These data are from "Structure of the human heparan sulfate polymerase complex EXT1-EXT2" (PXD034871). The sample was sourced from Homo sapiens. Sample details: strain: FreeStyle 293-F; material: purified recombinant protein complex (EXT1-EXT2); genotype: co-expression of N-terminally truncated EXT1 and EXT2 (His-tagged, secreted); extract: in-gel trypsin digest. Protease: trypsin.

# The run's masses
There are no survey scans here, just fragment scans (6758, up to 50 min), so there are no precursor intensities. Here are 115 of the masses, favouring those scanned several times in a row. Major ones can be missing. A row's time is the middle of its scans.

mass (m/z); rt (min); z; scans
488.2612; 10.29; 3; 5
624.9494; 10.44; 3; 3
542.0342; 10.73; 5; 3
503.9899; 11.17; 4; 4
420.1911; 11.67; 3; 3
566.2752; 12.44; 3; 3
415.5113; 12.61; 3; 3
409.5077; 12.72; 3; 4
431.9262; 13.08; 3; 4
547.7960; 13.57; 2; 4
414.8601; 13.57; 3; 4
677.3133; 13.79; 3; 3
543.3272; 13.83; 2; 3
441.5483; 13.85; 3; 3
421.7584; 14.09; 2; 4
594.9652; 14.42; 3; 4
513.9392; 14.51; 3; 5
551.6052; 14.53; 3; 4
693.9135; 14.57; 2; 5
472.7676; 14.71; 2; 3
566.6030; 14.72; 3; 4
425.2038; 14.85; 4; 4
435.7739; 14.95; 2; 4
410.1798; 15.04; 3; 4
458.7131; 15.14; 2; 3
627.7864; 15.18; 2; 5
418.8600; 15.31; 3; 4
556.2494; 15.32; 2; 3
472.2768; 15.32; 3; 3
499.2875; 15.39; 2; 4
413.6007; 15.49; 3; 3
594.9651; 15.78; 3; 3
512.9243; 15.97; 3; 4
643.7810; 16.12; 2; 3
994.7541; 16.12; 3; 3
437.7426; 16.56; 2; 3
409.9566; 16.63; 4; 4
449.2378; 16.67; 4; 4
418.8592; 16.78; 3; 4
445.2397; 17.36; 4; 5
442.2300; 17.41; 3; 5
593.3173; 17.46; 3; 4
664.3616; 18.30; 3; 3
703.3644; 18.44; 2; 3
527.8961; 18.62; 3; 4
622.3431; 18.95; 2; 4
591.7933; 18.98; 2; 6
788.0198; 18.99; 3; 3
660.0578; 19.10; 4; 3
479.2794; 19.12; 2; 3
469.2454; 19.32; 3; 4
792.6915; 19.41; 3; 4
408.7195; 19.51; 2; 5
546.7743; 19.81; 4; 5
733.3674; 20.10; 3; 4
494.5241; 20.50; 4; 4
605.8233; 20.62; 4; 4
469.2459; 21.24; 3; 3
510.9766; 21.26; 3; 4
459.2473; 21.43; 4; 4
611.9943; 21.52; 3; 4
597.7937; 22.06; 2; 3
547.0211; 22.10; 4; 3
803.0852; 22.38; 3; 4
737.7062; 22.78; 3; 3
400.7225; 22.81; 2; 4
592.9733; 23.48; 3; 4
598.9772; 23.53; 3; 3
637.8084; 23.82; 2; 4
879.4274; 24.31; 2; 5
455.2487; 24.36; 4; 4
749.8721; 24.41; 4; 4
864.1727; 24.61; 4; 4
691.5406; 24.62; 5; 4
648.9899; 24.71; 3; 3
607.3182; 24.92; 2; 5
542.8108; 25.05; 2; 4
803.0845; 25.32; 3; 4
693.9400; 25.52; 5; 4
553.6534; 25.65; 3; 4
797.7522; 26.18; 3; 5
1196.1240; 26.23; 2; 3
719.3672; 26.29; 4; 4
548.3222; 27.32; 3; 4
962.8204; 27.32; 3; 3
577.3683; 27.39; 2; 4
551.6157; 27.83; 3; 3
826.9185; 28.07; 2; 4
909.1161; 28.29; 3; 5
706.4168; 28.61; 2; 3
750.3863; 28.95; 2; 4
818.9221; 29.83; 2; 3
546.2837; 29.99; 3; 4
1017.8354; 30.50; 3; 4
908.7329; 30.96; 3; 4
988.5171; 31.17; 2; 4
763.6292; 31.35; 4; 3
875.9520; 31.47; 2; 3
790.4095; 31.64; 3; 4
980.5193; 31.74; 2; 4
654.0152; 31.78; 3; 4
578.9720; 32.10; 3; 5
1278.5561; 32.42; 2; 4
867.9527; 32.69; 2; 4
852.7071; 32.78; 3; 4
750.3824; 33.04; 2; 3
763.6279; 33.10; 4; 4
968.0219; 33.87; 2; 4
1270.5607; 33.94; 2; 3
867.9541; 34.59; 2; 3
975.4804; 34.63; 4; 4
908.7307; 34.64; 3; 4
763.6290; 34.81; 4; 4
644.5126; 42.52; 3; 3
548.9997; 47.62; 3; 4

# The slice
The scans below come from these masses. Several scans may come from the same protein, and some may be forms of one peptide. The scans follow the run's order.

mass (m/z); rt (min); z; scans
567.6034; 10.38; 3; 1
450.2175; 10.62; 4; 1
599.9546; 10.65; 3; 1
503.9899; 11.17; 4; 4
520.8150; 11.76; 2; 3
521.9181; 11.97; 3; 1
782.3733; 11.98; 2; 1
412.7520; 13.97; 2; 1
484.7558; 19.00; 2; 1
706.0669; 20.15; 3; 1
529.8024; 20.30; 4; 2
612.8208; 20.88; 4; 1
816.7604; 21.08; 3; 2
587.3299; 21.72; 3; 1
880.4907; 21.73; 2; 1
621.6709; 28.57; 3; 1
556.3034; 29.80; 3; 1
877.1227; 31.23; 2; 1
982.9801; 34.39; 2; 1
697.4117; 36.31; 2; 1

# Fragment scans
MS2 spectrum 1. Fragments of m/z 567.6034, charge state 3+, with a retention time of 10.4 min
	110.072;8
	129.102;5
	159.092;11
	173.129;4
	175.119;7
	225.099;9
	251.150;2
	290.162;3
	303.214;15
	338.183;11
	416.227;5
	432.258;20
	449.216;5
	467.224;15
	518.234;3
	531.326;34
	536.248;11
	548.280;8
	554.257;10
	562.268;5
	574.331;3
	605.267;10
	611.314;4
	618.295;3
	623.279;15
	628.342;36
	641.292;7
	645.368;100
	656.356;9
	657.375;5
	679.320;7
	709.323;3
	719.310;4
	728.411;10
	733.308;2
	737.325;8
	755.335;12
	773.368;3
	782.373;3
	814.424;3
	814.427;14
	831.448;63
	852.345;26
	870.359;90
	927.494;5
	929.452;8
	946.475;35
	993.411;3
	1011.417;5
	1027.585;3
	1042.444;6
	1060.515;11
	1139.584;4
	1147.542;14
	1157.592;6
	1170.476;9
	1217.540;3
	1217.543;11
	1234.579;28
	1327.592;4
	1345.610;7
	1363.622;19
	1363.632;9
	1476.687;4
Putative IDs: {"HSIESSNDWNVEKR": 0.99}
Assigned peaks: [(175.119, "y1"), (303.214, "y2"), (432.258, "y3"), (531.326, "y4"), (645.368, "y5"), (831.448, "y6"), (416.227, "y6^2+"), (946.475, "y7"), (1060.515, "y8"), (1147.542, "y9"), (1234.579, "y10"), (1363.622, "y11"), (782.373, "y13^2+"), (225.099, "b2"), (338.183, "b3"), (467.224, "b4"), (554.257, "b5"), (641.292, "b6"), (755.335, "b7"), (870.359, "b8"), (1170.476, "b10"), (628.342, "y5-NH3"), (814.424, "y6-NH3"), (929.452, "y7-NH3"), (1217.543, "y10-NH3"), (1345.610, "y11-H2O"), (773.368, "y13-H2O^2+"), (449.216, "b4-H2O"), (536.248, "b5-H2O"), (623.279, "b6-H2O"), (737.325, "b7-H2O"), (852.345, "b8-H2O"), (110.072, "H immonium"), (159.092, "W immonium")]

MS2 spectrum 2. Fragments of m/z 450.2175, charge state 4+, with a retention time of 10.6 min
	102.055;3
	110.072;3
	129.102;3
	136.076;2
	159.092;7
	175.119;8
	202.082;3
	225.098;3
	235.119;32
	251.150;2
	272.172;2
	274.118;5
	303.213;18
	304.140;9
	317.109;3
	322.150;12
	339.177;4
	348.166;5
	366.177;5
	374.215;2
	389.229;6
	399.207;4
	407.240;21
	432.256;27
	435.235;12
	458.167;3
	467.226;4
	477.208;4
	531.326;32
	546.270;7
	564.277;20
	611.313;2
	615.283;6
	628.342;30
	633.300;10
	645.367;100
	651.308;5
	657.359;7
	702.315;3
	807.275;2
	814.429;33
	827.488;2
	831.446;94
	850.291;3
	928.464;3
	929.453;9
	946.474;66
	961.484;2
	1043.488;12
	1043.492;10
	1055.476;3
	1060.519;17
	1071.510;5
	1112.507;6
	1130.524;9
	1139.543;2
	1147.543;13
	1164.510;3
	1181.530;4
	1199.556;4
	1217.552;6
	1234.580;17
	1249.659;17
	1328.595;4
Compared with scan 1, this peptide measures about 97.05 Da heavier. Recurring here: scan 1's y3, y4, y5, y6, y7, y8, y9 and y10. Moved by the same mass: that scan's b2 to 322.150 (b3 here), b3 to 435.235 (b4 here), b4 to 564.277 (b5 here), b5 to 651.308 (b6 here).
Putative IDs: {"PHSIESSNDWNVEKR": 0.99}
Assigned peaks: [(175.119, "y1"), (303.213, "y2"), (432.256, "y3"), (531.326, "y4"), (645.367, "y5"), (831.446, "y6"), (946.474, "y7"), (1060.519, "y8"), (1147.543, "y9"), (1234.580, "y10"), (235.119, "b2"), (322.150, "b3"), (435.235, "b4"), (564.277, "b5"), (651.308, "b6"), (628.342, "y5-NH3"), (928.464, "y7-H2O"), (929.453, "y7-NH3"), (1043.492, "y8-NH3"), (1130.524, "y9-NH3"), (1217.552, "y10-NH3"), (304.140, "b3-H2O"), (546.270, "b5-H2O"), (633.300, "b6-H2O"), (407.240, "a4"), (202.082, "int(SN)"), (225.098, "int(HS)"), (317.109, "int(SND)"), (467.226, "int(HSIE)"), (102.055, "E immonium"), (110.072, "H immonium"), (159.092, "W immonium")]

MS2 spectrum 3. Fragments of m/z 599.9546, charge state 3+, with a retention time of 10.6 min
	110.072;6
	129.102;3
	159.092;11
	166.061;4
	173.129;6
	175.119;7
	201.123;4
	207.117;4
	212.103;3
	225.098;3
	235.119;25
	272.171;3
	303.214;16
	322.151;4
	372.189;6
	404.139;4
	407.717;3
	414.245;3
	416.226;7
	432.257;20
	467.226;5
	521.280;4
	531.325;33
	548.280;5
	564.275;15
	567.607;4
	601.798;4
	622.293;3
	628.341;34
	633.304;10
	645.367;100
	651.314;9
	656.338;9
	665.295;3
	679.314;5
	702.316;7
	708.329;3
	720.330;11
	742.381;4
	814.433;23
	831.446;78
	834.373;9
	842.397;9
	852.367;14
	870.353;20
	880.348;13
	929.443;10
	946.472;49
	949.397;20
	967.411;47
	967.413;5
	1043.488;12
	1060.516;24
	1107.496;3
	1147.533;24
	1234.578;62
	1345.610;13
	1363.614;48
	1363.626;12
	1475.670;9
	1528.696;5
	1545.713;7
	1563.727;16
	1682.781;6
Same neutral mass as scan 2, in a different charge state and at about the same time. Shared peaks include scan 2's y2, y3, y4, y5, y6, y7, y8 and y10.
Putative IDs: {"PHSIESSNDWNVEKR": 0.99}
Assigned peaks: [(175.119, "y1"), (303.214, "y2"), (432.257, "y3"), (531.325, "y4"), (645.367, "y5"), (831.446, "y6"), (416.226, "y6^2+"), (946.472, "y7"), (1060.516, "y8"), (1234.578, "y10"), (1363.626, "y11"), (1563.727, "y13"), (567.607, "y14^3+"), (235.119, "b2"), (322.151, "b3"), (564.275, "b5"), (651.314, "b6"), (967.411, "b9"), (414.245, "y3-H2O"), (628.341, "y5-NH3"), (407.717, "y6-NH3^2+"), (929.443, "y7-NH3"), (1043.488, "y8-NH3"), (1345.610, "y11-H2O"), (1682.781, "y14-H2O"), (633.304, "b6-H2O"), (720.330, "b7-H2O"), (834.373, "b8-H2O"), (949.397, "b9-H2O"), (173.129, "int(SI-CO)"), (201.123, "int(SI)"), (225.098, "int(HS)"), (404.139, "int(SSND)"), (467.226, "int(HSIE)"), (110.072, "H immonium"), (159.092, "W immonium")]

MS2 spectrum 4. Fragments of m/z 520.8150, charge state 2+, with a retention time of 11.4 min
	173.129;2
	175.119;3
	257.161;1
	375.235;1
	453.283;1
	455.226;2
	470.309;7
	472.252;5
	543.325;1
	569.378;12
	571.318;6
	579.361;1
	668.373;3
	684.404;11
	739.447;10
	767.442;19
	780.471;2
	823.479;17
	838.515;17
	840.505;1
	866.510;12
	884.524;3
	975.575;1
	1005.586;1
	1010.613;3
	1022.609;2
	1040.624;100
Putative IDs: {"SIRDVPVVR": 0.99}
Assigned peaks: [(175.119, "y1"), (470.309, "y4"), (569.378, "y5"), (684.404, "y6"), (840.505, "y7"), (472.252, "b4"), (571.318, "b5"), (668.373, "b6"), (767.442, "b7"), (866.510, "b8"), (257.161, "y2-NH3"), (453.283, "y4-NH3"), (823.479, "y7-NH3"), (455.226, "b4-NH3"), (173.129, "a2"), (543.325, "a5"), (739.447, "a7"), (838.515, "a8"), (1040.624, "p")]

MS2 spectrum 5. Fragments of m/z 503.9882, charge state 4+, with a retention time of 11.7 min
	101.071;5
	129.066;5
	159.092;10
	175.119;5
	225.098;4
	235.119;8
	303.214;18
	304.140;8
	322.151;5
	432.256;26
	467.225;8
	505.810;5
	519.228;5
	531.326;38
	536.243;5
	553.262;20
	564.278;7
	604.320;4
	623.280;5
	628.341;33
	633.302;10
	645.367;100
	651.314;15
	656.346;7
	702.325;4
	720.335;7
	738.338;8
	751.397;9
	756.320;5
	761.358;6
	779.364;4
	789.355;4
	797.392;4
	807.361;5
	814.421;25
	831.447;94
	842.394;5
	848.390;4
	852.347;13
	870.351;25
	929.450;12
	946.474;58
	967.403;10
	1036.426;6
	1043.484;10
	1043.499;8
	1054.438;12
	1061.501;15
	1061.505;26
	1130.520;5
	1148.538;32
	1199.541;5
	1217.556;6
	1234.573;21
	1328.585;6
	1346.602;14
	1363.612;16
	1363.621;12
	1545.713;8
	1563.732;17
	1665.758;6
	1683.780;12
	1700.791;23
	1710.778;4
Putative IDs: unassigned

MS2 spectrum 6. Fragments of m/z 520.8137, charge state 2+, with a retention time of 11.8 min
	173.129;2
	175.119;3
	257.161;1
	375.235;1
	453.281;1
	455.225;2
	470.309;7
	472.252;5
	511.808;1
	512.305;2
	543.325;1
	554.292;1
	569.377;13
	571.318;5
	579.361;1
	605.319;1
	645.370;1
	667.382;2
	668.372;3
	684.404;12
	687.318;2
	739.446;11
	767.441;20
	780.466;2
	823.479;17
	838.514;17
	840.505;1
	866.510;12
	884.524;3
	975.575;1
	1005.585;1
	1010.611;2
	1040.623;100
Same precursor as scan 4 and at about the same time. Shared peaks include that scan's b6, b7, b8, y1, y4, y5, y6 and y7.
Putative IDs: {"SIRDVPVVR": 0.99}
Assigned peaks: [(175.119, "y1"), (470.309, "y4"), (569.377, "y5"), (684.404, "y6"), (840.505, "y7"), (472.252, "b4"), (571.318, "b5"), (668.372, "b6"), (767.441, "b7"), (866.510, "b8"), (257.161, "y2-NH3"), (453.281, "y4-NH3"), (667.382, "y6-NH3"), (823.479, "y7-NH3"), (455.225, "b4-NH3"), (554.292, "b5-NH3"), (173.129, "a2"), (543.325, "a5"), (739.446, "a7"), (838.514, "a8"), (511.808, "p-H2O^2+"), (512.305, "p-NH3^2+"), (1040.623, "p")]

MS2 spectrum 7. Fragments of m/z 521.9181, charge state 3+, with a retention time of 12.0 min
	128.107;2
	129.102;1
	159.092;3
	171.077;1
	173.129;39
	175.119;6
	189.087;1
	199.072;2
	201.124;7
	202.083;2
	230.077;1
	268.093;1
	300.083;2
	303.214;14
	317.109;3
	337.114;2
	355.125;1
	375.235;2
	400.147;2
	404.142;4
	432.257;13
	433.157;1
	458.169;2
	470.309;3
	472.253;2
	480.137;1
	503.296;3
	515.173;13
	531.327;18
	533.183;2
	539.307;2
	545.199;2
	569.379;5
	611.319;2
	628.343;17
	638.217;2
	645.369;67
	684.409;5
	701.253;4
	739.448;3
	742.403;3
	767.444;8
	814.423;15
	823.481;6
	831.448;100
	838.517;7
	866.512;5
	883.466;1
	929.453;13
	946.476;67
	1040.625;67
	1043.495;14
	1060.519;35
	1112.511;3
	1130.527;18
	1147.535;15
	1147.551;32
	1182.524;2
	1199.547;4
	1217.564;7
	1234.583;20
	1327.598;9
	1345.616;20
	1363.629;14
Relative to scan 1, this peptide measures about 137.06 Da lighter. The peaks in common include scan 1's y4, y5, y6, y7, y8, y9, y10 and y11. Moved by the same mass: that scan's b3 to 201.124 (b2 here).
Putative IDs: {"SIESSNDWNVEKR": 0.99}
Assigned peaks: [(175.119, "y1"), (303.214, "y2"), (432.257, "y3"), (531.327, "y4"), (645.369, "y5"), (831.448, "y6"), (946.476, "y7"), (1060.519, "y8"), (1147.551, "y9"), (1234.583, "y10"), (1363.629, "y11"), (201.124, "b2"), (628.343, "y5-NH3"), (814.423, "y6-NH3"), (929.453, "y7-NH3"), (1043.495, "y8-NH3"), (1130.527, "y9-NH3"), (1217.564, "y10-NH3"), (1345.616, "y11-H2O"), (173.129, "a2"), (202.083, "int(SN)"), (230.077, "int(ND)"), (317.109, "int(SND)"), (404.142, "int(SSND)"), (159.092, "W immonium")]

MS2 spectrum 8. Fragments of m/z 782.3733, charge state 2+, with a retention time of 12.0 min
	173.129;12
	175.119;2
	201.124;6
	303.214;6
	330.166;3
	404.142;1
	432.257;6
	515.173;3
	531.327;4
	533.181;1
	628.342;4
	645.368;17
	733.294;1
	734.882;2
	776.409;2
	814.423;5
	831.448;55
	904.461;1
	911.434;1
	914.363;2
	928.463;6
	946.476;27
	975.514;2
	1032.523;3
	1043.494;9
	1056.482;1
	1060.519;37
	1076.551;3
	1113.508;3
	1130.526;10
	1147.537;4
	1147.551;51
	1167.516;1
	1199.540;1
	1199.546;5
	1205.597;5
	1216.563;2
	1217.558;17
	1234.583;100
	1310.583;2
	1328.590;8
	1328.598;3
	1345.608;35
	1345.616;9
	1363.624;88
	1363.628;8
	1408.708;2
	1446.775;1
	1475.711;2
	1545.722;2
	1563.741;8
The same neutral mass as scan 7, at another charge and at about the same time. Shared peaks include scan 7's y4, y5, y6, y7, y8, y9, y10 and y11.
Putative IDs: {"SIESSNDWNVEKR": 0.99}
Assigned peaks: [(175.119, "y1"), (303.214, "y2"), (432.257, "y3"), (531.327, "y4"), (645.368, "y5"), (831.448, "y6"), (946.476, "y7"), (1060.519, "y8"), (1147.551, "y9"), (1234.583, "y10"), (1363.624, "y11"), (201.124, "b2"), (330.166, "b3"), (733.294, "b7"), (628.342, "y5-NH3"), (814.423, "y6-NH3"), (928.463, "y7-H2O"), (1043.494, "y8-NH3"), (1130.526, "y9-NH3"), (1216.563, "y10-H2O"), (1217.558, "y10-NH3"), (1345.616, "y11-H2O"), (173.129, "a2"), (1563.741, "p"), (404.142, "int(SSND)")]

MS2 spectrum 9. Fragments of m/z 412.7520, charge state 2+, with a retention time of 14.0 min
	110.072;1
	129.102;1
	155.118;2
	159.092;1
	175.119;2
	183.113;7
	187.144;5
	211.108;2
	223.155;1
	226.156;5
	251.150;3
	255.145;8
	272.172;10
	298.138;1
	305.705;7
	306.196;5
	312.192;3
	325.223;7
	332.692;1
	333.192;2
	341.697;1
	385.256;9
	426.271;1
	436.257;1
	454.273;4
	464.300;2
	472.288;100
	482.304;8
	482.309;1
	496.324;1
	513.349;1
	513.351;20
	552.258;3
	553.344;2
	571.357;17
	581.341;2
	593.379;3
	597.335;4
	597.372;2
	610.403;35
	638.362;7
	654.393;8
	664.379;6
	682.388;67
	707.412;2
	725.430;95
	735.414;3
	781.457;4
Putative IDs: {"VDPIKPR": 0.90}
Assigned peaks: [(175.119, "y1"), (272.172, "y2"), (513.351, "y4"), (610.403, "y5"), (305.705, "y5^2+"), (725.430, "y6"), (255.145, "y2-NH3"), (496.324, "y4-NH3"), (593.379, "y5-NH3")]

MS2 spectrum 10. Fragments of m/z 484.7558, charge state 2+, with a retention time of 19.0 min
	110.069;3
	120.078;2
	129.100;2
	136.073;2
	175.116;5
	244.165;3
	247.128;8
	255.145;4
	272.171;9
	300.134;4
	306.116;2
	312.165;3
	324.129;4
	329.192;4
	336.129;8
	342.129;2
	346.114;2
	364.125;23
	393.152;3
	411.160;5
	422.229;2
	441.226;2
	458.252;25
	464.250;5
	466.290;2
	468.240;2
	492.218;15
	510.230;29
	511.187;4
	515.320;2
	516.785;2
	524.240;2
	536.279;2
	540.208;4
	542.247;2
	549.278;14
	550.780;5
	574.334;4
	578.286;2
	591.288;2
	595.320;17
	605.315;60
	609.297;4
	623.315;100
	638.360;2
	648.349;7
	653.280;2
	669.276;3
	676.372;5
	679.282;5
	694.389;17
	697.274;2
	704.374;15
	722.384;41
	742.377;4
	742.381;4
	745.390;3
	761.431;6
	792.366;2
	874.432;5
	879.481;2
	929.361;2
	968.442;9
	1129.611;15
Putative IDs: none found

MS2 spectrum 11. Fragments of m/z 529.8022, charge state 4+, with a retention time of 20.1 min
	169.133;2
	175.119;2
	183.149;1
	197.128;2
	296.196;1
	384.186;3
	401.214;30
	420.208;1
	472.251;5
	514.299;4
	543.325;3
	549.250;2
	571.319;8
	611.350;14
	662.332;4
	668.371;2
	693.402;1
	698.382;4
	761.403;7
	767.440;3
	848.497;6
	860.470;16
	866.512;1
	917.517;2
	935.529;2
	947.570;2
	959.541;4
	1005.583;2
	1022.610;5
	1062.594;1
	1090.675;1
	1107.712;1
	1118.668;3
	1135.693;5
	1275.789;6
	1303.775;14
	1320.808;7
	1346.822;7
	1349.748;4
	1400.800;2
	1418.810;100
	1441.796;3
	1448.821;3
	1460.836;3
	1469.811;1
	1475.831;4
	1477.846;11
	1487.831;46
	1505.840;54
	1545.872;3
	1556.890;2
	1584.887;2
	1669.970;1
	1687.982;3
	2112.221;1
Compared with scan 4, the neutral mass is about 1075.56 Da heavier. The peaks in common include scan 4's b4, b5, b6, b7, b8 and y1. Shifted by that mass: that scan's y4 to 1545.872 (y14 here).
Putative IDs: {"SIRDVPVVRLPADSPIPER": 0.99}
Assigned peaks: [(175.119, "y1"), (401.214, "y3"), (514.299, "y4"), (611.350, "y5"), (698.382, "y6"), (1349.748, "y12"), (1448.821, "y13"), (1545.872, "y14"), (472.251, "b4"), (571.319, "b5"), (668.371, "b6"), (767.440, "b7"), (866.512, "b8"), (1022.610, "b9"), (1135.693, "b10"), (1303.775, "b12"), (1418.810, "b13"), (1505.840, "b14"), (384.186, "y3-NH3"), (848.497, "b8-H2O"), (1005.583, "b9-NH3"), (1118.668, "b10-NH3"), (1400.800, "b13-H2O"), (1487.831, "b14-H2O"), (1584.887, "b15-H2O"), (543.325, "a5"), (1275.789, "a12"), (1477.846, "a14"), (169.133, "int(VP-CO)"), (197.128, "int(VP)"), (296.196, "int(VPV)")]

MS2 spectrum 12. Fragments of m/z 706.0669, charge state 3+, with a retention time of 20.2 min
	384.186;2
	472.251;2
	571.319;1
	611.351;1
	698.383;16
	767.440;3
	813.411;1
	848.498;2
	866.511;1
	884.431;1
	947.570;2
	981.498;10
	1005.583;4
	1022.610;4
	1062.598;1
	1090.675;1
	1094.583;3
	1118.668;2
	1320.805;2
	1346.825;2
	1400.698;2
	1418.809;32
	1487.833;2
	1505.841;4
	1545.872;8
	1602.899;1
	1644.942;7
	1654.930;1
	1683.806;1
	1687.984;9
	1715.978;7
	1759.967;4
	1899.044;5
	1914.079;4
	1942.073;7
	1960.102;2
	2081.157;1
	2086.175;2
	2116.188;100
Same neutral mass as scan 11, at another charge and at about the same time. The peaks in common include scan 11's b7, b8, b9, b13, b14, y5, y6 and y14.
Putative IDs: {"SIRDVPVVRLPADSPIPER": 0.99}
Assigned peaks: [(611.351, "y5"), (698.383, "y6"), (813.411, "y7"), (981.498, "y9"), (1094.583, "y10"), (1545.872, "y14"), (1644.942, "y15"), (1759.967, "y16"), (472.251, "b4"), (571.319, "b5"), (767.440, "b7"), (866.511, "b8"), (1022.610, "b9"), (1418.809, "b13"), (1505.841, "b14"), (1602.899, "b15"), (1715.978, "b16"), (1942.073, "b18"), (384.186, "y3-NH3"), (1899.044, "y17-NH3"), (848.498, "b8-H2O"), (1005.583, "b9-NH3"), (1118.668, "b10-NH3"), (1487.833, "b14-H2O"), (1687.984, "a16"), (1914.079, "a18"), (2116.188, "p")]

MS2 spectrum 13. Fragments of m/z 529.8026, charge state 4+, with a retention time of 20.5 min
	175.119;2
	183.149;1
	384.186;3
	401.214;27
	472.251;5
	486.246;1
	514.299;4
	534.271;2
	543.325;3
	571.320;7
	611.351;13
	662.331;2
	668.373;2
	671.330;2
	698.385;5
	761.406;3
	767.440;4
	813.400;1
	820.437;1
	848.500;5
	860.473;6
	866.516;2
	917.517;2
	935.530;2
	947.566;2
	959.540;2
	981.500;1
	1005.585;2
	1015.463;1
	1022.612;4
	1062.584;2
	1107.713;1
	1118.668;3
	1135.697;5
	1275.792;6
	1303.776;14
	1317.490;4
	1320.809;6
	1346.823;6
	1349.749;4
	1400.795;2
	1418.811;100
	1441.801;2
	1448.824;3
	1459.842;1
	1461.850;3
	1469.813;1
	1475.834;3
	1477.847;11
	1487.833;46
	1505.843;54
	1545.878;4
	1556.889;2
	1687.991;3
Same precursor as scan 11 and at about the same time. Recurring here: scan 11's y1, y3, y4, y5, y6, y12, y13 and y14.
Putative IDs: {"SIRDVPVVRLPADSPIPER": 0.99}
Assigned peaks: [(175.119, "y1"), (401.214, "y3"), (514.299, "y4"), (611.351, "y5"), (698.385, "y6"), (981.500, "y9"), (1349.749, "y12"), (1448.824, "y13"), (1545.878, "y14"), (472.251, "b4"), (571.320, "b5"), (668.373, "b6"), (767.440, "b7"), (866.516, "b8"), (1022.612, "b9"), (1135.697, "b10"), (1303.776, "b12"), (1418.811, "b13"), (1505.843, "b14"), (384.186, "y3-NH3"), (848.500, "b8-H2O"), (1005.585, "b9-NH3"), (1118.668, "b10-NH3"), (1400.795, "b13-H2O"), (1487.833, "b14-H2O"), (543.325, "a5"), (1275.792, "a12"), (1477.847, "a14")]

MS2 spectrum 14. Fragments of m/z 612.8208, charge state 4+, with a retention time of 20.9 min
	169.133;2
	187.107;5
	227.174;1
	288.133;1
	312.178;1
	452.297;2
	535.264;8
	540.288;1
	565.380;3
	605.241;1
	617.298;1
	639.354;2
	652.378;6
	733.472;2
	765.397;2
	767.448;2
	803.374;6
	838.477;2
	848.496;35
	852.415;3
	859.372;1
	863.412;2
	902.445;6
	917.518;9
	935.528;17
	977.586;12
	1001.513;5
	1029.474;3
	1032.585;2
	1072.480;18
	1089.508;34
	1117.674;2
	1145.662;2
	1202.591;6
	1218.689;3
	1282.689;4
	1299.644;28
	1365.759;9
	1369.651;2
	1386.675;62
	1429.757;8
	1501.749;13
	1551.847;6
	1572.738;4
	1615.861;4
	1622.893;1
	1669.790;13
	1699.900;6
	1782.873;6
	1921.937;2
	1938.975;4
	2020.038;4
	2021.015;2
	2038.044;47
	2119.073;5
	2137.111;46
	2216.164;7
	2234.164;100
Putative IDs: {"DVPVVRLPADSPIPERGDLSC(cam)R": 0.99}
Assigned peaks: [(535.264, "y4"), (863.412, "y7"), (1089.508, "y9"), (1202.591, "y10"), (1299.644, "y11"), (1386.675, "y12"), (1572.738, "y14"), (1669.790, "y15"), (1782.873, "y16"), (1938.975, "y17"), (2038.044, "y18"), (2137.111, "y19"), (2234.164, "y20"), (1072.480, "y9-NH3"), (1369.651, "y12-NH3"), (1921.937, "y17-NH3"), (2020.038, "y18-H2O"), (2021.015, "y18-NH3"), (2216.164, "y20-H2O"), (187.107, "a2"), (452.297, "int(PVVR)"), (565.380, "int(PVVRL)")]
Probably mixed in: FASVFGTM(ox)PLKVVEHR (3+), giving y2 312.178, y4 540.288, y5 639.354, y6 767.448, y8 977.586, y11 1282.689, y12 1429.757, y14 1615.861

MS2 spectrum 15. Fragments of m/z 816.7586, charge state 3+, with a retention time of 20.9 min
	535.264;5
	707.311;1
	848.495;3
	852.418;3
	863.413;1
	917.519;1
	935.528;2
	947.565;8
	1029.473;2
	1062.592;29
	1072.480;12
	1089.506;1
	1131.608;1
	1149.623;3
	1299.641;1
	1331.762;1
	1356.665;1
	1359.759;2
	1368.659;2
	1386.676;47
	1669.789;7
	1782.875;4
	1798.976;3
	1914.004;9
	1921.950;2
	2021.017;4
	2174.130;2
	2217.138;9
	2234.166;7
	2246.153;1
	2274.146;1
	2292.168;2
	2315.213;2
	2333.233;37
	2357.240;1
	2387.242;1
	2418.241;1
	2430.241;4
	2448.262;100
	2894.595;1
Same neutral mass as scan 14, in a different charge state and at about the same time. Recurring here: that scan's y4, y7, y9, y11, y12, y15, y16 and y20.
Putative IDs: {"DVPVVRLPADSPIPERGDLSC(cam)R": 0.99}
Assigned peaks: [(535.264, "y4"), (707.311, "y6"), (863.413, "y7"), (1089.506, "y9"), (1299.641, "y11"), (1386.676, "y12"), (1669.789, "y15"), (1782.875, "y16"), (2234.166, "y20"), (2333.233, "y21"), (947.565, "b9"), (1062.592, "b10"), (1149.623, "b11"), (1359.759, "b13"), (1798.976, "b17"), (1914.004, "b18"), (2274.146, "b21"), (1072.480, "y9-NH3"), (1368.659, "y12-H2O"), (1921.950, "y17-NH3"), (2021.017, "y18-NH3"), (2217.138, "y20-NH3"), (2315.213, "y21-H2O"), (1131.608, "b11-H2O"), (1331.762, "a13"), (2246.153, "a21"), (2448.262, "p")]

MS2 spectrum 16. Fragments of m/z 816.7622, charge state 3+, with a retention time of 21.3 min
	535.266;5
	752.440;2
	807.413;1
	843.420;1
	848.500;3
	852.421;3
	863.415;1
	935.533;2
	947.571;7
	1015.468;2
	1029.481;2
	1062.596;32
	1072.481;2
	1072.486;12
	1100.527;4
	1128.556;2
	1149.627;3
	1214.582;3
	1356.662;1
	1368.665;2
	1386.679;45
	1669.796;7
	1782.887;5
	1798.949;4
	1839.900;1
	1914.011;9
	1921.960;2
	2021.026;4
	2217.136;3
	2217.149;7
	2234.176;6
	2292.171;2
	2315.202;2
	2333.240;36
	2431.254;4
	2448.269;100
Same neutral mass as scan 14, in a different charge state and at about the same time. Recurring here: scan 14's y4, y7, y12, y15, y16 and y20.
Putative IDs: {"DVPVVRLPADSPIPERGDLSC(cam)R": 0.90}
Assigned peaks: [(535.266, "y4"), (863.415, "y7"), (1386.679, "y12"), (1669.796, "y15"), (1782.887, "y16"), (2234.176, "y20"), (2333.240, "y21"), (947.571, "b9"), (1062.596, "b10"), (1149.627, "b11"), (1914.011, "b18"), (1072.486, "y9-NH3"), (1368.665, "y12-H2O"), (1921.960, "y17-NH3"), (2021.026, "y18-NH3"), (2217.149, "y20-NH3"), (2448.269, "p")]

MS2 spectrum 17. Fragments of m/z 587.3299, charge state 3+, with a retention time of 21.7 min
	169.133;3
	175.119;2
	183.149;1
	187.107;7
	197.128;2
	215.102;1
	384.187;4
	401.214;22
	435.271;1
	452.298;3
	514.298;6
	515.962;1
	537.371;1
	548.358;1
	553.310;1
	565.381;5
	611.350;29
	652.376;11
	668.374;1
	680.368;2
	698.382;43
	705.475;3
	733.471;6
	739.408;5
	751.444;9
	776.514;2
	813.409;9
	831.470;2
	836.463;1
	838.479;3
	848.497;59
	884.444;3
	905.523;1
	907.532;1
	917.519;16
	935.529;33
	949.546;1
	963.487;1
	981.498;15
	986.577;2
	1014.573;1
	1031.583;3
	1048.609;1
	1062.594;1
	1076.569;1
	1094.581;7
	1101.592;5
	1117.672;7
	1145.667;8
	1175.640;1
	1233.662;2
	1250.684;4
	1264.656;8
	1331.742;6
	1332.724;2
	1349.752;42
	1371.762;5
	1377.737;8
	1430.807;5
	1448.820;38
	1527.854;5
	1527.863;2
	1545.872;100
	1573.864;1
Compared with scan 12, this peptide measures about 356.21 Da lighter. Recurring here: that scan's y5, y6, y7, y9, y10 and y14. Moved by the same mass: that scan's b5 to 215.102 (b2 here), b13 to 1062.594 (b10 here).
Putative IDs: {"DVPVVRLPADSPIPER": 0.99}
Assigned peaks: [(175.119, "y1"), (401.214, "y3"), (514.298, "y4"), (611.350, "y5"), (698.382, "y6"), (813.409, "y7"), (884.444, "y8"), (981.498, "y9"), (1094.581, "y10"), (1250.684, "y11"), (1349.752, "y12"), (1448.820, "y13"), (1545.872, "y14"), (515.962, "y14^3+"), (215.102, "b2"), (1062.594, "b10"), (384.187, "y3-NH3"), (680.368, "y6-H2O"), (963.487, "y9-H2O"), (1076.569, "y10-H2O"), (1233.662, "y11-NH3"), (1331.742, "y12-H2O"), (1332.724, "y12-NH3"), (1430.807, "y13-H2O"), (1527.863, "y14-H2O"), (187.107, "a2"), (169.133, "int(VP-CO)"), (197.128, "int(VP)"), (452.298, "int(PVVR)"), (565.381, "int(PVVRL)")]

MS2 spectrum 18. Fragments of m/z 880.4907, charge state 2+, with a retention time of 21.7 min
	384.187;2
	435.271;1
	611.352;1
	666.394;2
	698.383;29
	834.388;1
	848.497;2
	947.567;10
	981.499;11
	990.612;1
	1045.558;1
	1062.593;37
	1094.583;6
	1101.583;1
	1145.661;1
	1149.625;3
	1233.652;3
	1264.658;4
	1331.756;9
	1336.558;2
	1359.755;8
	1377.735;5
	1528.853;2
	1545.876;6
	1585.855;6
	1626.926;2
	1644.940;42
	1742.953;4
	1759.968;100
Same neutral mass as scan 17, at another charge and at about the same time. Recurring here: that scan's b10, y5, y6, y9, y10 and y14.
Putative IDs: {"DVPVVRLPADSPIPER": 0.99}
Assigned peaks: [(611.352, "y5"), (698.383, "y6"), (981.499, "y9"), (1094.583, "y10"), (1545.876, "y14"), (1644.940, "y15"), (666.394, "b6"), (947.567, "b9"), (1062.593, "b10"), (1149.625, "b11"), (1359.755, "b13"), (1585.855, "b15"), (384.187, "y3-NH3"), (1233.652, "y11-NH3"), (1528.853, "y14-NH3"), (1626.926, "y15-H2O"), (1045.558, "b10-NH3"), (1759.968, "p")]

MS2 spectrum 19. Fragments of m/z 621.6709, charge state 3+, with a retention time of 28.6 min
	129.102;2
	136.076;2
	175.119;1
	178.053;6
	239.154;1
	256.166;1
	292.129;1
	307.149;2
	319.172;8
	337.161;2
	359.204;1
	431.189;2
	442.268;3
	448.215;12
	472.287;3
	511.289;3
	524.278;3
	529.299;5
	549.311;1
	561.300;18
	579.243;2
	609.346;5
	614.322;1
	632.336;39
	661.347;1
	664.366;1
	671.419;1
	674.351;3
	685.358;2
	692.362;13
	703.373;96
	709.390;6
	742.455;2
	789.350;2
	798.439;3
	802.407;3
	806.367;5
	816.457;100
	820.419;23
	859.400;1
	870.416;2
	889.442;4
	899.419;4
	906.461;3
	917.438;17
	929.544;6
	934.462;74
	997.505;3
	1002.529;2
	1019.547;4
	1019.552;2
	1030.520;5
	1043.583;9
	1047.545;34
Putative IDs: not identified

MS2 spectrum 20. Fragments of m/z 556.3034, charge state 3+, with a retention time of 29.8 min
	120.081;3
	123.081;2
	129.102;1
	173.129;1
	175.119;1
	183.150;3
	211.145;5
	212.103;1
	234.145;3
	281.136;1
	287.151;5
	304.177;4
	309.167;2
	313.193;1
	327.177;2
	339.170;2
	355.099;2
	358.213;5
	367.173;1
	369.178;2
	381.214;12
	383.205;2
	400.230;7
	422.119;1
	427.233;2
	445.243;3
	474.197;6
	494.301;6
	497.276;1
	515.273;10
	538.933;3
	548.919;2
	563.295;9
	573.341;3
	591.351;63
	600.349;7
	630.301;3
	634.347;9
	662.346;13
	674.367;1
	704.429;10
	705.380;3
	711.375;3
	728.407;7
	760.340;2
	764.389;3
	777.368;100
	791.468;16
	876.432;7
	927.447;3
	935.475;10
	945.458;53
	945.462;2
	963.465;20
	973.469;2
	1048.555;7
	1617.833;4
Putative IDs: unidentified

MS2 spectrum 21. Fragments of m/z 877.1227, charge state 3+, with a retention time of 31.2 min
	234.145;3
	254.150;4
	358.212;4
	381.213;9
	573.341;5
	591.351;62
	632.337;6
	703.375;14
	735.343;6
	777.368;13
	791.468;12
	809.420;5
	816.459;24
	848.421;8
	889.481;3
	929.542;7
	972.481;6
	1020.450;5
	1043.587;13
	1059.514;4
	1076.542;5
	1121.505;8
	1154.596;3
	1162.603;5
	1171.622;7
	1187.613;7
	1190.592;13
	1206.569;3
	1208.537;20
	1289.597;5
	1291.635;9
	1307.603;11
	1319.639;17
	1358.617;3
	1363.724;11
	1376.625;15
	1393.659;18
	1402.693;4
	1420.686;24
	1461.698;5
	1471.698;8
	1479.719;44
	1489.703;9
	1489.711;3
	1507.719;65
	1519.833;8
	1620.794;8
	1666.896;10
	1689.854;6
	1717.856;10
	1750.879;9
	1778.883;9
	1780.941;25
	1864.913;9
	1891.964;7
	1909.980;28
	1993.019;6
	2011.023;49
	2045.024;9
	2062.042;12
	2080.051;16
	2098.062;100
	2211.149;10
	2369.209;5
Putative IDs: unassigned

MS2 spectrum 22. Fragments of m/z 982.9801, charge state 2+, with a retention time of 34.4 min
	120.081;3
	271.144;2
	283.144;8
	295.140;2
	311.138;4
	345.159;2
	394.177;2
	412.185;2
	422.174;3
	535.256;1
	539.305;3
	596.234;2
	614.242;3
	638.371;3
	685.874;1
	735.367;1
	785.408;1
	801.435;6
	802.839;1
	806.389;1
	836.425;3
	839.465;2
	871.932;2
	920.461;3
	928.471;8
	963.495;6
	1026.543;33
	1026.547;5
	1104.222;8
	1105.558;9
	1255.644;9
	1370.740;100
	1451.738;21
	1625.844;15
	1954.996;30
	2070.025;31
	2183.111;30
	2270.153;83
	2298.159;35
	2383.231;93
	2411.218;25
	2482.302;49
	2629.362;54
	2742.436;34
Putative IDs: no confident match

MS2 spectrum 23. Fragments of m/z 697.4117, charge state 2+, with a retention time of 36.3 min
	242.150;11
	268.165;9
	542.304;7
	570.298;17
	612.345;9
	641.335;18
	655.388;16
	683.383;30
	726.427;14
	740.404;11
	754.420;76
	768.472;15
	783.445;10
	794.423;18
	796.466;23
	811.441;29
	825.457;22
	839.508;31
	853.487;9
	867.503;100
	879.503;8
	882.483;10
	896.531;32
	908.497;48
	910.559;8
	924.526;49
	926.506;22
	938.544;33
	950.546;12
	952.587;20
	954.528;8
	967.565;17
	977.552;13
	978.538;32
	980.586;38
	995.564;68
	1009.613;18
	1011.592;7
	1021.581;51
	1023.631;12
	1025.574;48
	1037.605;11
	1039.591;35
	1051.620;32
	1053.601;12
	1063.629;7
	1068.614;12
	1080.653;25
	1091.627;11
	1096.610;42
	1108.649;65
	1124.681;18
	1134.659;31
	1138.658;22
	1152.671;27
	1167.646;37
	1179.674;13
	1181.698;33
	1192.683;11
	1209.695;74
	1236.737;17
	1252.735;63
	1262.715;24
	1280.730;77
Putative IDs: {"LAAASLLLALYM(ox)K": 0.98}
Assigned peaks: [(570.298, "y4"), (641.335, "y5"), (754.420, "y6"), (867.503, "y7"), (980.586, "y8"), (1138.658, "y10"), (1209.695, "y11"), (1280.730, "y12"), (1262.715, "y12-H2O")]

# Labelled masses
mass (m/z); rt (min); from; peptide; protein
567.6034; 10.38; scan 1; HSIESSNDWNVEKR; EXT2
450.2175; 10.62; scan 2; PHSIESSNDWNVEKR; EXT2
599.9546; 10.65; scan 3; PHSIESSNDWNVEKR; EXT2
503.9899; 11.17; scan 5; unknown; -
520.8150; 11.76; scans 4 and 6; SIRDVPVVR; EXT2
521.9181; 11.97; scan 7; SIESSNDWNVEKR; EXT2
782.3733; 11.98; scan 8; SIESSNDWNVEKR; EXT2
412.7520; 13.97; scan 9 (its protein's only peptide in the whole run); VDPIKPR; SAXO1 (rests on one peptide)
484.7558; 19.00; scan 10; unknown; -
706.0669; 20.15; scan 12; SIRDVPVVRLPADSPIPER; EXT2
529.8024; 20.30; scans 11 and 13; SIRDVPVVRLPADSPIPER; EXT2
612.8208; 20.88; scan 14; DVPVVRLPADSPIPERGDLSC(cam)R; EXT2
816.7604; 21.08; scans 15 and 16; DVPVVRLPADSPIPERGDLSC(cam)R; EXT2
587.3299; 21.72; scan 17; DVPVVRLPADSPIPER; EXT2
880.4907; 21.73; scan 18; DVPVVRLPADSPIPER; EXT2
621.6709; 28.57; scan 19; unknown; -
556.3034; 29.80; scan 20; unknown; -
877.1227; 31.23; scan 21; unknown; -
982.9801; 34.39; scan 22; unknown; -
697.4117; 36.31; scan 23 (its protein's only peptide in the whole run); LAAASLLLALYM(ox)K; CCNB3 (rests on one peptide)

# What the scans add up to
- Scans 1, 2, 3, 4, 6, 7, 8, 11, 12, 13, 14, 15, 16, 17 and 18: 7 peptides of Exostosin-2 (EXT2, Q93063). These scans cover residues 47-86 of its 718 residues.